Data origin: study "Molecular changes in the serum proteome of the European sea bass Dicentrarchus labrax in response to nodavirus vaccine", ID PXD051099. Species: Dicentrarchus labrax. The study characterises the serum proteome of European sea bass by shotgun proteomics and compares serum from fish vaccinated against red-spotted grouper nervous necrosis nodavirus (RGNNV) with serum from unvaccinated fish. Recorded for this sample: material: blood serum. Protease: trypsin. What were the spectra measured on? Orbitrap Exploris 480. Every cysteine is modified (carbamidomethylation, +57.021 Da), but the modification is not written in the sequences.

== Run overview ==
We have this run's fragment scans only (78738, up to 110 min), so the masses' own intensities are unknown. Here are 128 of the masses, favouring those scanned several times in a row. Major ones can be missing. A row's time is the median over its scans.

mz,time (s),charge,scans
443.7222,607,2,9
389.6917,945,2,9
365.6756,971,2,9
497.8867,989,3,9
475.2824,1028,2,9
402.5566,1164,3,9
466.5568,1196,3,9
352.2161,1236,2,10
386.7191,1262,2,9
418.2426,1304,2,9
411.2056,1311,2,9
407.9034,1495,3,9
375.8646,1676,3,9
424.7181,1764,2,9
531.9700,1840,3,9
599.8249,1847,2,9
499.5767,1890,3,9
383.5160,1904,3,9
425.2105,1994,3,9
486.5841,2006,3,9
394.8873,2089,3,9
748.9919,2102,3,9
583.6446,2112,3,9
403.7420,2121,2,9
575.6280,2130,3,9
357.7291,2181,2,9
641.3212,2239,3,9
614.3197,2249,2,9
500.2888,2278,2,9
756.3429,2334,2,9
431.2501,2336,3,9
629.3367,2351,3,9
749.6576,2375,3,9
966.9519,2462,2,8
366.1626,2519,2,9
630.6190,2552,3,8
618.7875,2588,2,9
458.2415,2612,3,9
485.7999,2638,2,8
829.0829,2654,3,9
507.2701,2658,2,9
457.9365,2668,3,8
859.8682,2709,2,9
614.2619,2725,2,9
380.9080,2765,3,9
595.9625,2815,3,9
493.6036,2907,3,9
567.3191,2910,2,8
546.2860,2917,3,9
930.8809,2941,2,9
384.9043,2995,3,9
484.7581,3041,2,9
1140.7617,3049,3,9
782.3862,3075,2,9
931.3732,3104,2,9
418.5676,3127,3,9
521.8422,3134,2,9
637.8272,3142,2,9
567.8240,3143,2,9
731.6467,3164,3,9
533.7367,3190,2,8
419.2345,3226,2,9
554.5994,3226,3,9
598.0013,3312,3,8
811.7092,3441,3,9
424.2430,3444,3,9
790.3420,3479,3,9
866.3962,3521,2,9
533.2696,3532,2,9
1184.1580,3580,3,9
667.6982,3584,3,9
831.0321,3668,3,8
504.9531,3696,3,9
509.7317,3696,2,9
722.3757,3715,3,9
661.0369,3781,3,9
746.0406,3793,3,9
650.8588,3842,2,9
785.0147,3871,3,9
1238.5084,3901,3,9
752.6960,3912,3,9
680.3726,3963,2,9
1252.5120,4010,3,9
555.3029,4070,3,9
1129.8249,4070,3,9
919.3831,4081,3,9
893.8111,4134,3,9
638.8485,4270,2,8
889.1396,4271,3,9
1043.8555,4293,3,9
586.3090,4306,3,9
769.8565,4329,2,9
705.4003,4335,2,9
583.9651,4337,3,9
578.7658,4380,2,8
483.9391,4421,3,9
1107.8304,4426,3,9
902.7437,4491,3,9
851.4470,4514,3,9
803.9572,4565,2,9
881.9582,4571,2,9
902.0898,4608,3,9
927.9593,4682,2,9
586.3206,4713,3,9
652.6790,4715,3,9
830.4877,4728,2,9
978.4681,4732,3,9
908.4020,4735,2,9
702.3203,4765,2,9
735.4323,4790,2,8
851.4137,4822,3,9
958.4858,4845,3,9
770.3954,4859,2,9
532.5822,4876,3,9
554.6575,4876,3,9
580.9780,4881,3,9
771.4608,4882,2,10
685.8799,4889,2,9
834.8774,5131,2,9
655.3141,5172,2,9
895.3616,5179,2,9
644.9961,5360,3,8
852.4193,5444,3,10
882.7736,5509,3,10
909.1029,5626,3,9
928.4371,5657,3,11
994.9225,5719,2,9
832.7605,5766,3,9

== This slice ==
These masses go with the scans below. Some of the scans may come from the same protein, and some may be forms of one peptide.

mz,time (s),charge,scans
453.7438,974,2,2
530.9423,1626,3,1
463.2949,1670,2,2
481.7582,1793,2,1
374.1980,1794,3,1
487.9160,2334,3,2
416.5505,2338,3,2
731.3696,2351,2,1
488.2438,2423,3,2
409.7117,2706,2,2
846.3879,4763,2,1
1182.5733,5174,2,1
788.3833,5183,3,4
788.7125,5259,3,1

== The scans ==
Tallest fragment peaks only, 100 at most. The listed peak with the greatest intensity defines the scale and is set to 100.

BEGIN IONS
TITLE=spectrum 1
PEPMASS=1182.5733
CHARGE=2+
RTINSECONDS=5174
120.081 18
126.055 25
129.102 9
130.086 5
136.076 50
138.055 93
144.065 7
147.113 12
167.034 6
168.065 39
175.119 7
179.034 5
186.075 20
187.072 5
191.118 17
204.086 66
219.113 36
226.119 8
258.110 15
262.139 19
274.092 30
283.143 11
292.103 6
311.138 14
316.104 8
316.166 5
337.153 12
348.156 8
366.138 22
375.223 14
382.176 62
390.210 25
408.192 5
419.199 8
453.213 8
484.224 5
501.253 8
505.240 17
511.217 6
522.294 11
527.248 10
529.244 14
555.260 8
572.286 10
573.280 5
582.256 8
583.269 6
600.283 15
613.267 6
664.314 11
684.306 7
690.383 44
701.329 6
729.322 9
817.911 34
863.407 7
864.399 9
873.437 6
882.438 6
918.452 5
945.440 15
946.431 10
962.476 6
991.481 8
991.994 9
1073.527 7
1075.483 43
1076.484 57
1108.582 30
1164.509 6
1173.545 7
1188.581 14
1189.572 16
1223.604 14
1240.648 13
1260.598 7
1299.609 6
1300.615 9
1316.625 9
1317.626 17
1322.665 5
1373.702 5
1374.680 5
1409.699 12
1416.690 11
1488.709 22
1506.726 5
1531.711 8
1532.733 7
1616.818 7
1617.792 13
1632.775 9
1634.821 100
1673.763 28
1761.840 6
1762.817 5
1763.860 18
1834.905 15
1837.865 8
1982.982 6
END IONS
Ion assignments:
Imm-F	120.081
y1-H2O+	129.102
y1-NH3+	130.086
Imm-Y	136.076
y1+	147.113
a2+	191.118
b2+	219.113
y2+	262.139
int. PAF	316.166
int. FAE	348.156
y3+	375.223
b3+	382.176
a4+	501.253
int. YFAE	511.217
y4+	522.294
int. PQSVD	527.248
b4+	529.244
a5+	572.286
b5+	600.283
y6+	690.383
a6+	701.329
b6+	729.322
y14++	817.911
y15-H2O++	873.437
y15++	882.438
y17++	991.481
y9+	1108.582
prec-NH3++	1173.545
y10+	1223.604
y11+	1322.665
y12+	1409.699
y14-H2O+	1616.818
y14-NH3+	1617.792
y14+	1634.821
b14+	1673.763
y15+	1763.860
y16+	1834.905
Interpretation: AFYFAEPQSVDFRDPAFLDK as its M+1 isotope
ID confidence: 99%

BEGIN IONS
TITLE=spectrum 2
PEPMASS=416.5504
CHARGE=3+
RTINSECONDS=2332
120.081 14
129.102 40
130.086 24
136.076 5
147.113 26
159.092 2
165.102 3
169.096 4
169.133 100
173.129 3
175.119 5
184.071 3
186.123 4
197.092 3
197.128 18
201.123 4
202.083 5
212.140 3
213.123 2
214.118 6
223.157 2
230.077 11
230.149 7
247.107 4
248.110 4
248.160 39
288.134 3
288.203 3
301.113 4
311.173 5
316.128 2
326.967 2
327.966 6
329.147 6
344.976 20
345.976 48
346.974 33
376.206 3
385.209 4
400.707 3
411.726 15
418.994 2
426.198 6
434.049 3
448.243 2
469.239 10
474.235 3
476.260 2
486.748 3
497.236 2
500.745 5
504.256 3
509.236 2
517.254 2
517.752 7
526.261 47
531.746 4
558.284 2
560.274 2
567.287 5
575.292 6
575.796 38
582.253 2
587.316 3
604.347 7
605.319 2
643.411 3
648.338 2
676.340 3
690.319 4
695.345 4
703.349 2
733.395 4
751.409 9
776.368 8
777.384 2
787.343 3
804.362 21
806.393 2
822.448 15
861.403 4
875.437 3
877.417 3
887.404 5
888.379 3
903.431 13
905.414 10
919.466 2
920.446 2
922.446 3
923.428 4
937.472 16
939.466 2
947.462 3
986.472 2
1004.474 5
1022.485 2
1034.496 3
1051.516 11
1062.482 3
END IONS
Ion assignments:
Imm-F	120.081
y1-H2O+	129.102
y1-NH3+	130.086
y1+	147.113
a2+	169.133
int. VN-CO	186.123
b2+	197.128
int. ND-CO	202.083
int. VN	214.118
int. ND	230.077
y2-H2O+	230.149
y2+	248.160
int. NDA	301.113
b3+	311.173
int. VND	329.147
y6++	376.206
b7++	400.707
y7++	411.726
b4+	426.198
y4+	448.243
y8++	469.239
b5+	497.236
b9++	500.745
int. FRAE	504.256
y9-H2O++	517.254
y9-NH3++	517.752
y9++	526.261
y10-NH3++	567.287
y10++	575.796
y5-NH3+	587.316
y5+	604.347
y6-H2O+	733.395
y6+	751.409
y7+	822.448
y8-H2O+	919.466
y8-NH3+	920.446
y8+	937.472
y9-NH3+	1034.496
y9+	1051.516
Interpretation: PVNDAFRAETK
ID confidence: 99%

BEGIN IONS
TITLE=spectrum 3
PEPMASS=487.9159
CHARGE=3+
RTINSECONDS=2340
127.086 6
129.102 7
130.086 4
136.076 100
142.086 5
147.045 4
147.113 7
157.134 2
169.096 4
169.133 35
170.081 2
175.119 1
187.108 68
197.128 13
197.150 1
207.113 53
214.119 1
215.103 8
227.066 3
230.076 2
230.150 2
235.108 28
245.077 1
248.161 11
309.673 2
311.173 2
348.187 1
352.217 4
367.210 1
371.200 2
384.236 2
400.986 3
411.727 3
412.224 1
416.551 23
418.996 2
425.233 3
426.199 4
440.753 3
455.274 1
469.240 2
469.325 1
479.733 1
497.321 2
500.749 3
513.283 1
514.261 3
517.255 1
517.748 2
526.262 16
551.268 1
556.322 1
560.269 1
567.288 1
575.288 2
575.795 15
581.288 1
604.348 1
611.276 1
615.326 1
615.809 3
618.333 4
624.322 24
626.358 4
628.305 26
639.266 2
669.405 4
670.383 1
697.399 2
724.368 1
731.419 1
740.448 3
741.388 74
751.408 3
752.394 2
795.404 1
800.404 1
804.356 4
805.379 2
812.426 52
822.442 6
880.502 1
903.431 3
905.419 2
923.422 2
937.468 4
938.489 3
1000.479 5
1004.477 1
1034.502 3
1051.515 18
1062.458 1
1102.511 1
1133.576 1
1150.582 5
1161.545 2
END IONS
Against scan 2, the neutral mass is about 214.10 Da heavier. Shared peaks include scan 2's y6+, y7+, y7++, y8+, y8++, y9+, y9++ and y10++.
Ion assignments:
y1-H2O+	129.102
y1-NH3+	130.086
y1+	147.113
a2+	187.108
b2+	215.103
y2-H2O+	230.150
y2+	248.161
int. PVN	311.173
y7++	411.727
y11+++	416.551
int. PVND	426.199
y8++	469.240
y9-H2O++	517.255
y9-NH3++	517.748
y9++	526.262
y10-NH3++	567.288
y10++	575.795
y11-NH3++	615.809
y11++	624.322
y6+	751.408
y7+	822.442
y8+	937.468
y9+	1051.515
y10+	1150.582
Interpretation: DVPVNDAFRAETK
ID confidence: 99%

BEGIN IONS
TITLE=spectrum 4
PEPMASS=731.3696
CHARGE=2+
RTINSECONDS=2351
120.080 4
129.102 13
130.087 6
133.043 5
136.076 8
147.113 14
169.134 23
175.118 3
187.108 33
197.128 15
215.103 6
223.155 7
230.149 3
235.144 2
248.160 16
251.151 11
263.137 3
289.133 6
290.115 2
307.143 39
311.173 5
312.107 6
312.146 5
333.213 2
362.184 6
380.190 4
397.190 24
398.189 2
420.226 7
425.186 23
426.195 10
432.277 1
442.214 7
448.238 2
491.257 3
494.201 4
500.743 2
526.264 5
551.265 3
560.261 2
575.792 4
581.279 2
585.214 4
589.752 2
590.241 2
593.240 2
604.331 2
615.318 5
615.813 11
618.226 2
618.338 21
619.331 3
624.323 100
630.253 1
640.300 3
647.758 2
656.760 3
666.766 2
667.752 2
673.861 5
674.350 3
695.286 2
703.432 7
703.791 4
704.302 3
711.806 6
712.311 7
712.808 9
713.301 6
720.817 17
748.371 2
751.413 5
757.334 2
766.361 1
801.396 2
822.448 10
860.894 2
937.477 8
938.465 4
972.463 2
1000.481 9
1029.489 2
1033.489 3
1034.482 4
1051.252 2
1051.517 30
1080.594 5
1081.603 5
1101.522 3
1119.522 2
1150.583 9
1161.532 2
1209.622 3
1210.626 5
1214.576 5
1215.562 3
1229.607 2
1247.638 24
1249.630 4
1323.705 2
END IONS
Same neutral mass as scan 3, in a different charge state and at about the same time. Shared peaks include scan 3's y6+, y7+, y8+, y9+, y9++, y10+, y10++ and y11++.
Ion assignments:
Imm-F	120.080
y1-H2O+	129.102
y1-NH3+	130.087
y1+	147.113
int. VP-CO	169.134
a2+	187.108
int. VP	197.128
b2+	215.103
y2-H2O+	230.149
y2+	248.160
int. PVN	311.173
y4+	448.238
y9++	526.264
y10++	575.792
y5+	604.331
y11-H2O++	615.318
y11-NH3++	615.813
y11++	624.323
b6+	640.300
y12++	673.861
y6+	751.413
y7+	822.448
y8+	937.477
y9-H2O+	1033.489
y9-NH3+	1034.482
y9+	1051.517
y10+	1150.583
b11+	1214.576
y11-H2O+	1229.607
y11+	1247.638
Interpretation: DVPVNDAFRAETK
ID confidence: 99%

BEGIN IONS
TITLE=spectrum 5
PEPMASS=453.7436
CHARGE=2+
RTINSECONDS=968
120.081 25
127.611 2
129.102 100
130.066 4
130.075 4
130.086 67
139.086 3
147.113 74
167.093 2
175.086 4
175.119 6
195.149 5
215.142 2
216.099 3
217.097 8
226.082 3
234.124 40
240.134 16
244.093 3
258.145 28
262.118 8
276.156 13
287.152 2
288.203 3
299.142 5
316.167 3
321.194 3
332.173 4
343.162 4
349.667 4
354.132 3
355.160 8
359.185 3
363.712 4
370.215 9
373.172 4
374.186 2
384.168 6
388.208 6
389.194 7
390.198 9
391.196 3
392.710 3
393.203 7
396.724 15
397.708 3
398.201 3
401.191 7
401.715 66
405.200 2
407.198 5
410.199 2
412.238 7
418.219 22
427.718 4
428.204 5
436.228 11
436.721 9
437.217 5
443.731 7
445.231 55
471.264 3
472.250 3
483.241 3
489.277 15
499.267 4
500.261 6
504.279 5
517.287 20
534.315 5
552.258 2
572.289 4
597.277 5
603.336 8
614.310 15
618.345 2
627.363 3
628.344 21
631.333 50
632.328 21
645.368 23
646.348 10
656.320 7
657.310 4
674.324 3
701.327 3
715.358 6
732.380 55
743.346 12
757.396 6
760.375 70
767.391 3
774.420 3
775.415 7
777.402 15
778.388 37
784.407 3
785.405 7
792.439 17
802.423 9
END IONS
Ion assignments:
Imm-F	120.081
y1-H2O+	129.102
y1-NH3+	130.086
y1+	147.113
int. NE-CO	216.099
int. NE-H2O	226.082
a2+	234.124
int. NE	244.093
y2-H2O+	258.145
b2+	262.118
y2+	276.156
b5++	316.167
int. VNE	343.162
y3-NH3+	373.172
y6-NH3++	388.208
y3+	390.198
y6++	396.724
b3-NH3+	401.191
b3+	418.219
prec-NH3++	445.231
y4-H2O+	471.264
b4-NH3+	500.261
b4+	517.287
a5+	603.336
b5-NH3+	614.310
y5-H2O+	627.363
y5-NH3+	628.344
b5+	631.333
y5+	645.368
a6+	732.380
b6-NH3+	743.346
b6+	760.375
y6-H2O+	774.420
y6-NH3+	775.415
y6+	792.439
Interpretation: NFRVNEK
ID confidence: 99%

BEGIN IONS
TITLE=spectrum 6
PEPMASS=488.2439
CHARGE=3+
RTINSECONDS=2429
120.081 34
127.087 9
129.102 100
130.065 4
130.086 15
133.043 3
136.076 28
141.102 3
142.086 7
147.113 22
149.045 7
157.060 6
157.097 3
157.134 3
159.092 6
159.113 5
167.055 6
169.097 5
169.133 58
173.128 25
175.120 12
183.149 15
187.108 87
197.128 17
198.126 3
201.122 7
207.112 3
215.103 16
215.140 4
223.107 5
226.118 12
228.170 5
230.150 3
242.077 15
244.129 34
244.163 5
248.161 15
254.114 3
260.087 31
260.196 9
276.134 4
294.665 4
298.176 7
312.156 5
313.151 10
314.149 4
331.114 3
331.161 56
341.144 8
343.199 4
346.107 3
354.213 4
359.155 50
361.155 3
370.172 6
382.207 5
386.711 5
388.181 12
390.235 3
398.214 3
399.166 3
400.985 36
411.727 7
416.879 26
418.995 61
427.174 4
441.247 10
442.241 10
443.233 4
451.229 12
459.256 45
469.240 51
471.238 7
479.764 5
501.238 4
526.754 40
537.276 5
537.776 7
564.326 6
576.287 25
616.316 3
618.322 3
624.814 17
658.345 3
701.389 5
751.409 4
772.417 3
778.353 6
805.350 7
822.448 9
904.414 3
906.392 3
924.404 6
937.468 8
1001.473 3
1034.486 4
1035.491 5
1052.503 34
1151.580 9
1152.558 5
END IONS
Against scan 3, the neutral mass is about 0.98 Da heavier. The peaks in common include scan 3's b2+, y1+, y2+, y6+, y7+, y7++, y8+ and y8++. Shifted by that mass, divided by the ion's charge: scan 3's y9+ to 1052.503, y9++ to 526.754, y10++ to 576.287, y11++ to 624.814, y11+++ to 416.879.
Ion assignments:
Imm-F	120.081
y1-H2O+	129.102
y1-NH3+	130.086
y1+	147.113
a2+	187.108
b2+	215.103
y2-H2O+	230.150
y2+	248.161
b3+	312.156
y7++	411.727
y11+++	416.879
y8++	469.240
y9++	526.754
y10++	576.287
y11++	624.814
y6+	751.409
y7+	822.448
y8+	937.468
y9-H2O+	1034.486
y9-H2O+ isotope	1035.491
y9+	1052.503
Interpretation: DVPVN(deam)DAFRAETK
ID confidence: 99%

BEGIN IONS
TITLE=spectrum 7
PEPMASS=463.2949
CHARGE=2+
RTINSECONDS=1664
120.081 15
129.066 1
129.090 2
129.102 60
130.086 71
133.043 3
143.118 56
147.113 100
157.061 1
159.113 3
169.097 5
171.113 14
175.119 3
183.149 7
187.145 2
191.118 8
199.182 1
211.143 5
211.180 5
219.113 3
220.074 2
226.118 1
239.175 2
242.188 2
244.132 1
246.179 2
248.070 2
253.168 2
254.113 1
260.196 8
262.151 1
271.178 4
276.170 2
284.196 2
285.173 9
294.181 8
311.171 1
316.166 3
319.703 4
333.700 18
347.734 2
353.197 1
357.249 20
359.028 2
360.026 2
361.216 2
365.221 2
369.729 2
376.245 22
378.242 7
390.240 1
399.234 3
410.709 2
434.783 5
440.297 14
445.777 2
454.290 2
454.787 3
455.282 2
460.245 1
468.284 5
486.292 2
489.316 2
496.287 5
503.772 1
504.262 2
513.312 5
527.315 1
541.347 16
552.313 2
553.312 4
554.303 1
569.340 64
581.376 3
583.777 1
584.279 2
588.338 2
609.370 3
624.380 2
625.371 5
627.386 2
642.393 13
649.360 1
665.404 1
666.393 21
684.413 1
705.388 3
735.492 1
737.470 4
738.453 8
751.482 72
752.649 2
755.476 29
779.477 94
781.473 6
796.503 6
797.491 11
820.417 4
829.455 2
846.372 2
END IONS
Ion assignments:
y1-H2O+	129.102
y1-NH3+	130.086
a2+	143.118
y1+	147.113
b2+	171.113
int. PL-CO	183.149
int. PL	211.143
y2-H2O+	242.188
y2+	260.196
b5-H2O++	276.170
b3+	284.196
b5++	285.173
b6++	333.700
y3+	357.249
y6-NH3++	369.729
y6++	378.242
b7++	390.240
int. IRE	399.234
y7++	434.783
b4+	440.297
prec-H2O++	454.290
y4-H2O+	468.284
y4+	486.292
int. IREP	496.287
a5+	541.347
b5-NH3+	552.313
b5+	569.340
y5-H2O+	624.380
y5-NH3+	625.371
y5+	642.393
b6-NH3+	649.360
b6+	666.393
y6-H2O+	737.470
y6-NH3+	738.453
a7+	751.482
y6+	755.476
b7+	779.477
Interpretation: GLIREPLK
ID confidence: 99%

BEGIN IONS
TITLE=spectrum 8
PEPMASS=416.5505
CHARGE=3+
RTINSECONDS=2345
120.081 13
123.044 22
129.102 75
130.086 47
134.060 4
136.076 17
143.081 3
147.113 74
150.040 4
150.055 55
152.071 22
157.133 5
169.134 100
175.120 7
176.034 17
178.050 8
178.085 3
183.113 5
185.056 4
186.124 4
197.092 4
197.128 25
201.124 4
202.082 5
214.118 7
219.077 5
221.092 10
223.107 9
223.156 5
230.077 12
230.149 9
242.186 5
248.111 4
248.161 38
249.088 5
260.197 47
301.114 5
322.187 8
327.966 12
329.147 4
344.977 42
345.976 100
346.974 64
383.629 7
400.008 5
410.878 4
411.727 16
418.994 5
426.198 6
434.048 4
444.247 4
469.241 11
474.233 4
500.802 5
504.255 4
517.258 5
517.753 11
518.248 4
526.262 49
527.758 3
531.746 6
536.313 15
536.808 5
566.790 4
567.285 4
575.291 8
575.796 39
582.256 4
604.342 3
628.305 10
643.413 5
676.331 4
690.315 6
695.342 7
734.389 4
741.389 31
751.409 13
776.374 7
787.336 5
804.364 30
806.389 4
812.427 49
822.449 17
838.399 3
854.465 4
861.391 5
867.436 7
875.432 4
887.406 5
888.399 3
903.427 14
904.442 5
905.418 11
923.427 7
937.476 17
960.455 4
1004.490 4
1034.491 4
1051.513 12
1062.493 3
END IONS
The same precursor as scan 2 and at about the same time. The peaks in common include scan 2's y6+, y7+, y7++, y8+, y8++, y9+, y9++ and y10++.
Ion assignments:
Imm-F	120.081
y1-H2O+	129.102
y1-NH3+	130.086
y1+	147.113
a2+	169.134
b2+	197.128
y2-H2O+	230.149
y2+	248.161
int. NDA	301.114
int. VND	329.147
prec-NH3+++	410.878
y7++	411.727
b4+	426.198
y8++	469.241
int. FRAE	504.255
y9-H2O++	517.258
y9-NH3++	517.753
y9++	526.262
y10-H2O++	566.790
y10-NH3++	567.285
y10++	575.796
y5+	604.342
y6-NH3+	734.389
y6+	751.409
y7+	822.449
y8+	937.476
y9-NH3+	1034.491
y9+	1051.513
Interpretation: PVNDAFRAETK
ID confidence: 99%

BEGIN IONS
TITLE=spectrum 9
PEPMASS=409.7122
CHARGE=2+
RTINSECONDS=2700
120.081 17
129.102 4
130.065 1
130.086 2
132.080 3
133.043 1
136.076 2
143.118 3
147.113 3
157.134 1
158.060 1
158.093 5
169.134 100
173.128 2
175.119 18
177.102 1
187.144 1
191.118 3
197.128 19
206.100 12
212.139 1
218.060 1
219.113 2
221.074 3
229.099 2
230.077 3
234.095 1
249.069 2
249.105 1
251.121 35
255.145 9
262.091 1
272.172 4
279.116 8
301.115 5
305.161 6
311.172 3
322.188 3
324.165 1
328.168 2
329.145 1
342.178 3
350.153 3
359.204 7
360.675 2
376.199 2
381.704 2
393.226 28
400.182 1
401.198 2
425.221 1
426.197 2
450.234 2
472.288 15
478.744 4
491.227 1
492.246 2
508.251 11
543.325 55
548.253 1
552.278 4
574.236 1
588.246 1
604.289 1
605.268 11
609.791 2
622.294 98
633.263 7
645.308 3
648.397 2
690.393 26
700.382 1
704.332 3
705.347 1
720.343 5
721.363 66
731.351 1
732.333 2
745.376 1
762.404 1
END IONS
Compared with scan 2, this peptide measures about 429.22 Da lighter. Recurring here: scan 2's b2+, b3+ and b4+. Moved by the same mass: that scan's y6+ to 322.188 (y2+ here), y7+ to 393.226 (y3+ here), y8+ to 508.251 (y4+ here), y9+ to 622.294 (y5+ here).
Ion assignments:
Imm-F	120.081
y1-NH3+	158.093
a2+	169.134
y1+	175.119
int. AF-CO	191.118
b2+	197.128
int. AF	219.113
int. ND	230.077
int. NDA	301.115
y2-NH3+	305.161
b3+	311.172
y2+	322.188
int. VND	329.145
y3-NH3+	376.199
y3+	393.226
int. VNDA	400.182
prec-NH3++	401.198
b4+	426.197
y4-NH3+	491.227
y4+	508.251
y5-H2O+	604.289
y5-NH3+	605.268
y5+	622.294
y6-NH3+	704.332
y6+	721.363
Interpretation: PVNDAFR
ID confidence: 99%

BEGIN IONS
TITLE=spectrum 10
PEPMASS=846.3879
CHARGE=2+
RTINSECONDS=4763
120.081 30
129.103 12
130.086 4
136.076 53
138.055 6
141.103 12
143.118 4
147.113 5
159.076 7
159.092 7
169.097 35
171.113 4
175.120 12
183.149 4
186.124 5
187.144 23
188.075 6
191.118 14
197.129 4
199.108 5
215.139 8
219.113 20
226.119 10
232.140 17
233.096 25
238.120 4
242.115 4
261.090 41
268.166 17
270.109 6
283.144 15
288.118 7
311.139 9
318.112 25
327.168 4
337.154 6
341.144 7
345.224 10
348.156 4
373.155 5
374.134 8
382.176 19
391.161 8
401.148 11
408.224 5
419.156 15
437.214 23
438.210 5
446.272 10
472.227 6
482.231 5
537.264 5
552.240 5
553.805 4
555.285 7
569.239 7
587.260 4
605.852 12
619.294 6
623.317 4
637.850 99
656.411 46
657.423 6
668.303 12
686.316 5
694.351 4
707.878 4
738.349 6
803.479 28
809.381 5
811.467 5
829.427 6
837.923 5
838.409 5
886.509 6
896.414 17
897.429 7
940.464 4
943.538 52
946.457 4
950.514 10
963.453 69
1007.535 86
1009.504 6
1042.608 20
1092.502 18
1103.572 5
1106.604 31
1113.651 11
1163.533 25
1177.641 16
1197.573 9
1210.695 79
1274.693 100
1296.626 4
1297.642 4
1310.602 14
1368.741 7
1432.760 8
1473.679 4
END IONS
Ion assignments:
Imm-F	120.081
Imm-Y	136.076
a2+	191.118
b2+	219.113
int. FAE	348.156
b3+	382.176
y3+	437.214
y8++	482.231
y4+	552.240
y6+	738.349
y8+	963.453
y9+	1092.502
y10+	1163.533
y11+	1310.602
Interpretation: AFYFAEPQSVDFRD
ID confidence: 99%

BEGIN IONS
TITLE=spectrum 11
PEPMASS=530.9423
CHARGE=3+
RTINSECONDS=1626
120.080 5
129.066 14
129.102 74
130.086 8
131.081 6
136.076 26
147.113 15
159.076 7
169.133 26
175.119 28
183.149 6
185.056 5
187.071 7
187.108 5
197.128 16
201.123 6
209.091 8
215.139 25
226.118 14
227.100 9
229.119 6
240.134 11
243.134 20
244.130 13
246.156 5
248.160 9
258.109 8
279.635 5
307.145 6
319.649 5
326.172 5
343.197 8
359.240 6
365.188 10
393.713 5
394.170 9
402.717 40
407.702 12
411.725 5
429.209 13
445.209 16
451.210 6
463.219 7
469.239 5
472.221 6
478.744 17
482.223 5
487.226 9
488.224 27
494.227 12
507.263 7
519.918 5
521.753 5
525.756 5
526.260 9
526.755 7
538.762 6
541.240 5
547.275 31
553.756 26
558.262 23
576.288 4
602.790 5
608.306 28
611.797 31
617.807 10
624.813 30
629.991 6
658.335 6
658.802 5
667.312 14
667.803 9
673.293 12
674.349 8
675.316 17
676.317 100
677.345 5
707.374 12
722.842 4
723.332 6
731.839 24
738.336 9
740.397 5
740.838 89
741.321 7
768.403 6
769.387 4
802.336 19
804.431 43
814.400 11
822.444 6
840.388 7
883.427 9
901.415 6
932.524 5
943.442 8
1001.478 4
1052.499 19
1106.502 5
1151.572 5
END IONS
Relative to scan 6, the neutral mass is about 128.10 Da heavier. The peaks in common include scan 6's y2+, y7+, y7++, y8++, y9+, y9++, y10++ and y11++. Shifted by that mass: scan 6's b2+ to 343.197 (b3+ here).
Ion assignments:
Imm-F	120.080
y1-H2O+	129.102
y1-NH3+	130.086
y1+	147.113
b2-H2O+	226.118
b2-NH3+	227.100
b2+	244.130
y2+	248.160
b3-NH3+	326.172
b3+	343.197
y7-H2O++	402.717
y7++	411.725
y8++	469.239
y9++	526.755
y10++	576.288
y11++	624.813
y12++	674.349
y7-H2O+	804.431
y7+	822.444
y9+	1052.499
y10+	1151.572
Interpretation: KDVPVN(deam)DAFRAETK
ID confidence: 99%

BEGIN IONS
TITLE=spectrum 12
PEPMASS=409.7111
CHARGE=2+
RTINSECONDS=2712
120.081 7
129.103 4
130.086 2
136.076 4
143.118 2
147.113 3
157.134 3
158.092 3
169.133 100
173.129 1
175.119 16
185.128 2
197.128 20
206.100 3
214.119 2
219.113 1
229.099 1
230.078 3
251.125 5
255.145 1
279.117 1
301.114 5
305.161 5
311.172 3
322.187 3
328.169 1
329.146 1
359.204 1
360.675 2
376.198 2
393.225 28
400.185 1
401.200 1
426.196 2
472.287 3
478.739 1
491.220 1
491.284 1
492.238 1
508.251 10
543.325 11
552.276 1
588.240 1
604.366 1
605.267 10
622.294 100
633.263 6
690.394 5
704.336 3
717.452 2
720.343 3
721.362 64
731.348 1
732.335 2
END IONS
Same precursor as scan 9 and at about the same time. Recurring here: that scan's b3+, b4+, y1+, y2+, y3+, y4+, y5+ and y6+.
Ion assignments:
Imm-F	120.081
y1-NH3+	158.092
a2+	169.133
y1+	175.119
b2+	197.128
int. VN	214.119
int. AF	219.113
int. ND	230.078
int. NDA	301.114
y2-NH3+	305.161
b3+	311.172
y2+	322.187
int. VND	329.146
y3-NH3+	376.198
y3+	393.225
int. VNDA	400.185
prec-NH3++	401.200
b4+	426.196
y4-NH3+	491.220
y4+	508.251
y5-NH3+	605.267
y5+	622.294
y6-NH3+	704.336
y6+	721.362
Interpretation: PVNDAFR
ID confidence: 99%

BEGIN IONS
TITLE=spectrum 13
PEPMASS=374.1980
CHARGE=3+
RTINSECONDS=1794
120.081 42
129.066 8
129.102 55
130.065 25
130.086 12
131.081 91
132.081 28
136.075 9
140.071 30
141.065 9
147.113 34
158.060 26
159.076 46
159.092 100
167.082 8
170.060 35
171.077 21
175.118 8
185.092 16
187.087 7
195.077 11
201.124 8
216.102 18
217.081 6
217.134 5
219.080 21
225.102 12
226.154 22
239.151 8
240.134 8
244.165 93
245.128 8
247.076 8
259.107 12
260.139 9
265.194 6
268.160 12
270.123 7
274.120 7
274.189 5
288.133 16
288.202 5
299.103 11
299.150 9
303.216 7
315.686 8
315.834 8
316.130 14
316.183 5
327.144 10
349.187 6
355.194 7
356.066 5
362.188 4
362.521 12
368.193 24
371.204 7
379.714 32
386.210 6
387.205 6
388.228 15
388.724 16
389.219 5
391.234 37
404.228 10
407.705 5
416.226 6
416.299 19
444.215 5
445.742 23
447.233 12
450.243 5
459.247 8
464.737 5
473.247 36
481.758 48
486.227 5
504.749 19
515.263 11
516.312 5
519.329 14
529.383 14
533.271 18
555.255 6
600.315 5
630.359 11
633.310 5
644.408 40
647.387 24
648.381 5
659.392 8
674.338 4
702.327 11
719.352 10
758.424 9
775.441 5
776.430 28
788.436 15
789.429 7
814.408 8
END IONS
Ion assignments:
Imm-F	120.081
y1-H2O+	129.102
y1-NH3+	130.086
a2+	131.081
b2-H2O+	141.065
y1+	147.113
b2+	159.076
Imm-W	159.092
int. FP-CO	217.134
y2-H2O+	226.154
y2+	244.165
int. FP	245.128
int. TW-CO	260.139
int. TW-H2O	270.123
int. TW	288.133
y5-NH3++	315.686
int. WE	316.130
b3-H2O+	327.144
prec-H2O+++	368.193
y6-H2O++	379.714
y3+	391.234
int. QKF	404.228
y7-NH3++	473.247
y7++	481.758
y4+	519.329
int. EQKF	533.271
y5-NH3+	630.359
y5+	647.387
y6-H2O+	758.424
y6+	776.430
Interpretation: GTWEQKFPK
ID confidence: 99%

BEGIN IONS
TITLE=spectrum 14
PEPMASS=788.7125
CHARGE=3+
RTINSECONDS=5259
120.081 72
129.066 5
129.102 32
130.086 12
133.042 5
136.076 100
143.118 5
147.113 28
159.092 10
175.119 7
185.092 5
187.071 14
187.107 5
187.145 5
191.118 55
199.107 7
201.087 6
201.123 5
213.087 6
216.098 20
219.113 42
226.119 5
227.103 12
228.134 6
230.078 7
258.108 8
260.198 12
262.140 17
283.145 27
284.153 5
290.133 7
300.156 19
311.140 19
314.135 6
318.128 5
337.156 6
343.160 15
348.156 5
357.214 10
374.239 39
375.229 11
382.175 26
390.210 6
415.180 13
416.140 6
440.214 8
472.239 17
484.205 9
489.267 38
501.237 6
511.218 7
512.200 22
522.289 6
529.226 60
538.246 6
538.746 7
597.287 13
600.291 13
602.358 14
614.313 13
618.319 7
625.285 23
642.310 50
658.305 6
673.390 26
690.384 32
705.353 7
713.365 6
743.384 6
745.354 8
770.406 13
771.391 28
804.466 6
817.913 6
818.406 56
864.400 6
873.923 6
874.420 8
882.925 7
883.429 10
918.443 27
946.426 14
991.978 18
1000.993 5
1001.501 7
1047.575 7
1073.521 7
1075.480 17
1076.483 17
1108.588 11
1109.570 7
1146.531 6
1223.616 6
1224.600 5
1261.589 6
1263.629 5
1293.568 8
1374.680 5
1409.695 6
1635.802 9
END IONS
Relative to scan 10, this peptide measures about 672.35 Da heavier. The peaks in common include that scan's b2+ and b3+. Moved by the same mass, divided by the ion's charge: scan 10's y8+ to 1635.802 (y14+ here), y8++ to 818.406 (y14++ here).
Ion assignments:
Imm-F	120.081
y1-H2O+	129.102
y1-NH3+	130.086
Imm-Y	136.076
y1+	147.113
a2+	191.118
b2+	219.113
y2+	262.140
int. PQ(deam)S	314.135
int. FAE	348.156
y3-H2O+	357.214
y3+	375.229
b3+	382.175
int. YFAE	511.218
y4+	522.289
b5+	600.291
y6+	690.384
y12++	705.353
y14++	818.406
y15-H2O++	873.923
y15-NH3++	874.420
y15++	882.925
y15++ isotope	883.429
y16++	918.443
y17++	991.978
y18++	1073.521
y9+	1108.588
y10+	1223.616
y12+	1409.695
y14+	1635.802
Interpretation: AFYFAEPQ(deam)SVDFRDPAFLDK
ID confidence: 98%

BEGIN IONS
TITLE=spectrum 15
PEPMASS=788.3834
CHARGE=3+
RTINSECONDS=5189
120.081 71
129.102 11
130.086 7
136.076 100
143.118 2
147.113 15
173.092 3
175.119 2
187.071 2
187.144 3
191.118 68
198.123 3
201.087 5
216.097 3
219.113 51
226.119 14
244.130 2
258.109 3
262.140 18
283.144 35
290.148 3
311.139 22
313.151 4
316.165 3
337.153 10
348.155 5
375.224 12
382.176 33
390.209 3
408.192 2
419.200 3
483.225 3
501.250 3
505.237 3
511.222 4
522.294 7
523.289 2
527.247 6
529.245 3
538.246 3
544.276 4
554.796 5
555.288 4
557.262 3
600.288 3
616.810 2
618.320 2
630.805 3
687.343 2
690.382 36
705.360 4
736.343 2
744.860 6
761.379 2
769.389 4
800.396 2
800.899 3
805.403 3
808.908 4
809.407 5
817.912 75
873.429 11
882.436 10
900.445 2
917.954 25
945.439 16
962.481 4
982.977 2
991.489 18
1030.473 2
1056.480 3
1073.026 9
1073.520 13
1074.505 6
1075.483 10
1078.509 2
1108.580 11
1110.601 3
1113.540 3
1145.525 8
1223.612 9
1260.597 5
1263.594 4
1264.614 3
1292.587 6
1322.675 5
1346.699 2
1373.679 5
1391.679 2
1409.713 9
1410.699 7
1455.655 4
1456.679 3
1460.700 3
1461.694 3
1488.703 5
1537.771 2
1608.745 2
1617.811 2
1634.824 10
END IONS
Relative to scan 14, this peptide measures about 0.99 Da lighter. Recurring here: scan 14's y2+, y3+, y4+, y6+, y9+, y10+, y12+ and y12++. Shifted by that mass, divided by the ion's charge: that scan's y14+ to 1634.824, y14++ to 817.912, y15++ to 882.436, y16++ to 917.954, y17++ to 991.489.
Ion assignments:
Imm-F	120.081
y1-H2O+	129.102
y1-NH3+	130.086
Imm-Y	136.076
y1+	147.113
int. AE-CO	173.092
a2+	191.118
int. PQ-CO	198.123
int. AE	201.087
int. QS	216.097
b2+	219.113
int. PQ	226.119
y2-H2O+	244.130
y2+	262.140
int. FY-CO	283.144
int. FY	311.139
int. PQS	313.151
int. PAF	316.165
int. FAE	348.155
y3+	375.224
b3+	382.176
a4+	501.250
int. YFAE	511.222
y4+	522.294
int. PQSVD	527.247
b4+	529.245
int. PAFLD	544.276
y9++	554.796
b5+	600.288
y6+	690.382
y12++	705.360
y13++	769.389
y7+	805.403
y14-H2O++	808.908
y14-NH3++	809.407
y14++	817.912
y15-H2O++	873.429
y15++	882.436
y16++	917.954
y17-NH3++	982.977
y17++	991.489
y18++	1073.026
y18++ isotope	1073.520
y9+	1108.580
y10+	1223.612
y11+	1322.675
y12+	1409.713
y13+	1537.771
y14-NH3+	1617.811
y14+	1634.824
Interpretation: AFYFAEPQSVDFRDPAFLDK
ID confidence: 99%

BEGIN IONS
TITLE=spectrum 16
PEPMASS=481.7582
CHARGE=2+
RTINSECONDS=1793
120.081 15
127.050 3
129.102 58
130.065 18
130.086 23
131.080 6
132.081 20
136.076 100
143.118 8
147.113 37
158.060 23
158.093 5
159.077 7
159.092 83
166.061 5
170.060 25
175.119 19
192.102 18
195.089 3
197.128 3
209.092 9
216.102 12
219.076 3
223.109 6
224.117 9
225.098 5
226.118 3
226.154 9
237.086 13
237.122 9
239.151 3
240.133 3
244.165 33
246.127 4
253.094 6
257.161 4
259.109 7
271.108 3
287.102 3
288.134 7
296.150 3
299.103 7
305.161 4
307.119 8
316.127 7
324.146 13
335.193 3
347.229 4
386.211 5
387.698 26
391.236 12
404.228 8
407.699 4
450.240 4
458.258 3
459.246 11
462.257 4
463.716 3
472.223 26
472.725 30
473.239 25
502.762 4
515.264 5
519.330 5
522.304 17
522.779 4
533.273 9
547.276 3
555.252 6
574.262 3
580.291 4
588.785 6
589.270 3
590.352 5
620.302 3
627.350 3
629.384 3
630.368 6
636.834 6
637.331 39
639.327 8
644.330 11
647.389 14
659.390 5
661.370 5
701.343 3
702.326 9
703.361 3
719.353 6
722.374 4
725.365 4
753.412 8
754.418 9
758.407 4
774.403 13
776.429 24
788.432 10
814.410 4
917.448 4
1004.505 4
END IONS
Compared with scan 13, the neutral mass is about 158.07 Da lighter. Recurring here: that scan's y1+, y2+, y3+, y4+, y5+ and y6+.
Ion assignments:
Imm-F	120.081
y1-H2O+	129.102
y1-NH3+	130.086
y1+	147.113
Imm-W	159.092
y2-H2O+	226.154
y2+	244.165
a2+	288.134
b2+	316.127
y3+	391.236
int. QKF	404.228
y4+	519.330
int. EQKF	533.273
b4-NH3+	555.252
y5-NH3+	630.368
y5+	647.389
b5-H2O+	701.343
b5-NH3+	702.326
b5+	719.353
y6+	776.429
Interpretation: WEQKFPK
ID confidence: 99%

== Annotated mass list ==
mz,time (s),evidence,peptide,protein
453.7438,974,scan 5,NFRVNEK,serpind1
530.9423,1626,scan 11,KDVPVN(deam)DAFRAETK,serpind1
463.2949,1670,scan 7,GLIREPLK,serpind1
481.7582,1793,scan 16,WEQKFPK,serpind1
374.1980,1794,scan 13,GTWEQKFPK,serpind1
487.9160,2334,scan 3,DVPVNDAFRAETK,serpind1
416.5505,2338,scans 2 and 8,PVNDAFRAETK,serpind1
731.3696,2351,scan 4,DVPVNDAFRAETK,serpind1
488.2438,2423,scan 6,DVPVN(deam)DAFRAETK,serpind1
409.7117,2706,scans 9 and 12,PVNDAFR,serpind1
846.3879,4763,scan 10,AFYFAEPQSVDFRD,serpind1
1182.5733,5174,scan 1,AFYFAEPQSVDFRDPAFLDK as its M+1 isotope,serpind1
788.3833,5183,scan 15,AFYFAEPQSVDFRDPAFLDK,serpind1
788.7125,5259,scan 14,AFYFAEPQ(deam)SVDFRDPAFLDK,serpind1

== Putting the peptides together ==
- Scans 1, 2, 3, 4, 5, 6, 7, 8, 9, 10, 11, 12, 13, 14, 15 and 16: 10 peptides of Serpin peptidase inhibitor, clade D (heparin cofactor), member 1 (serpind1, A0A8C4F6W7). These scans cover residues 233-266, 277-284, 302-310 and 317-323 of its 504 residues.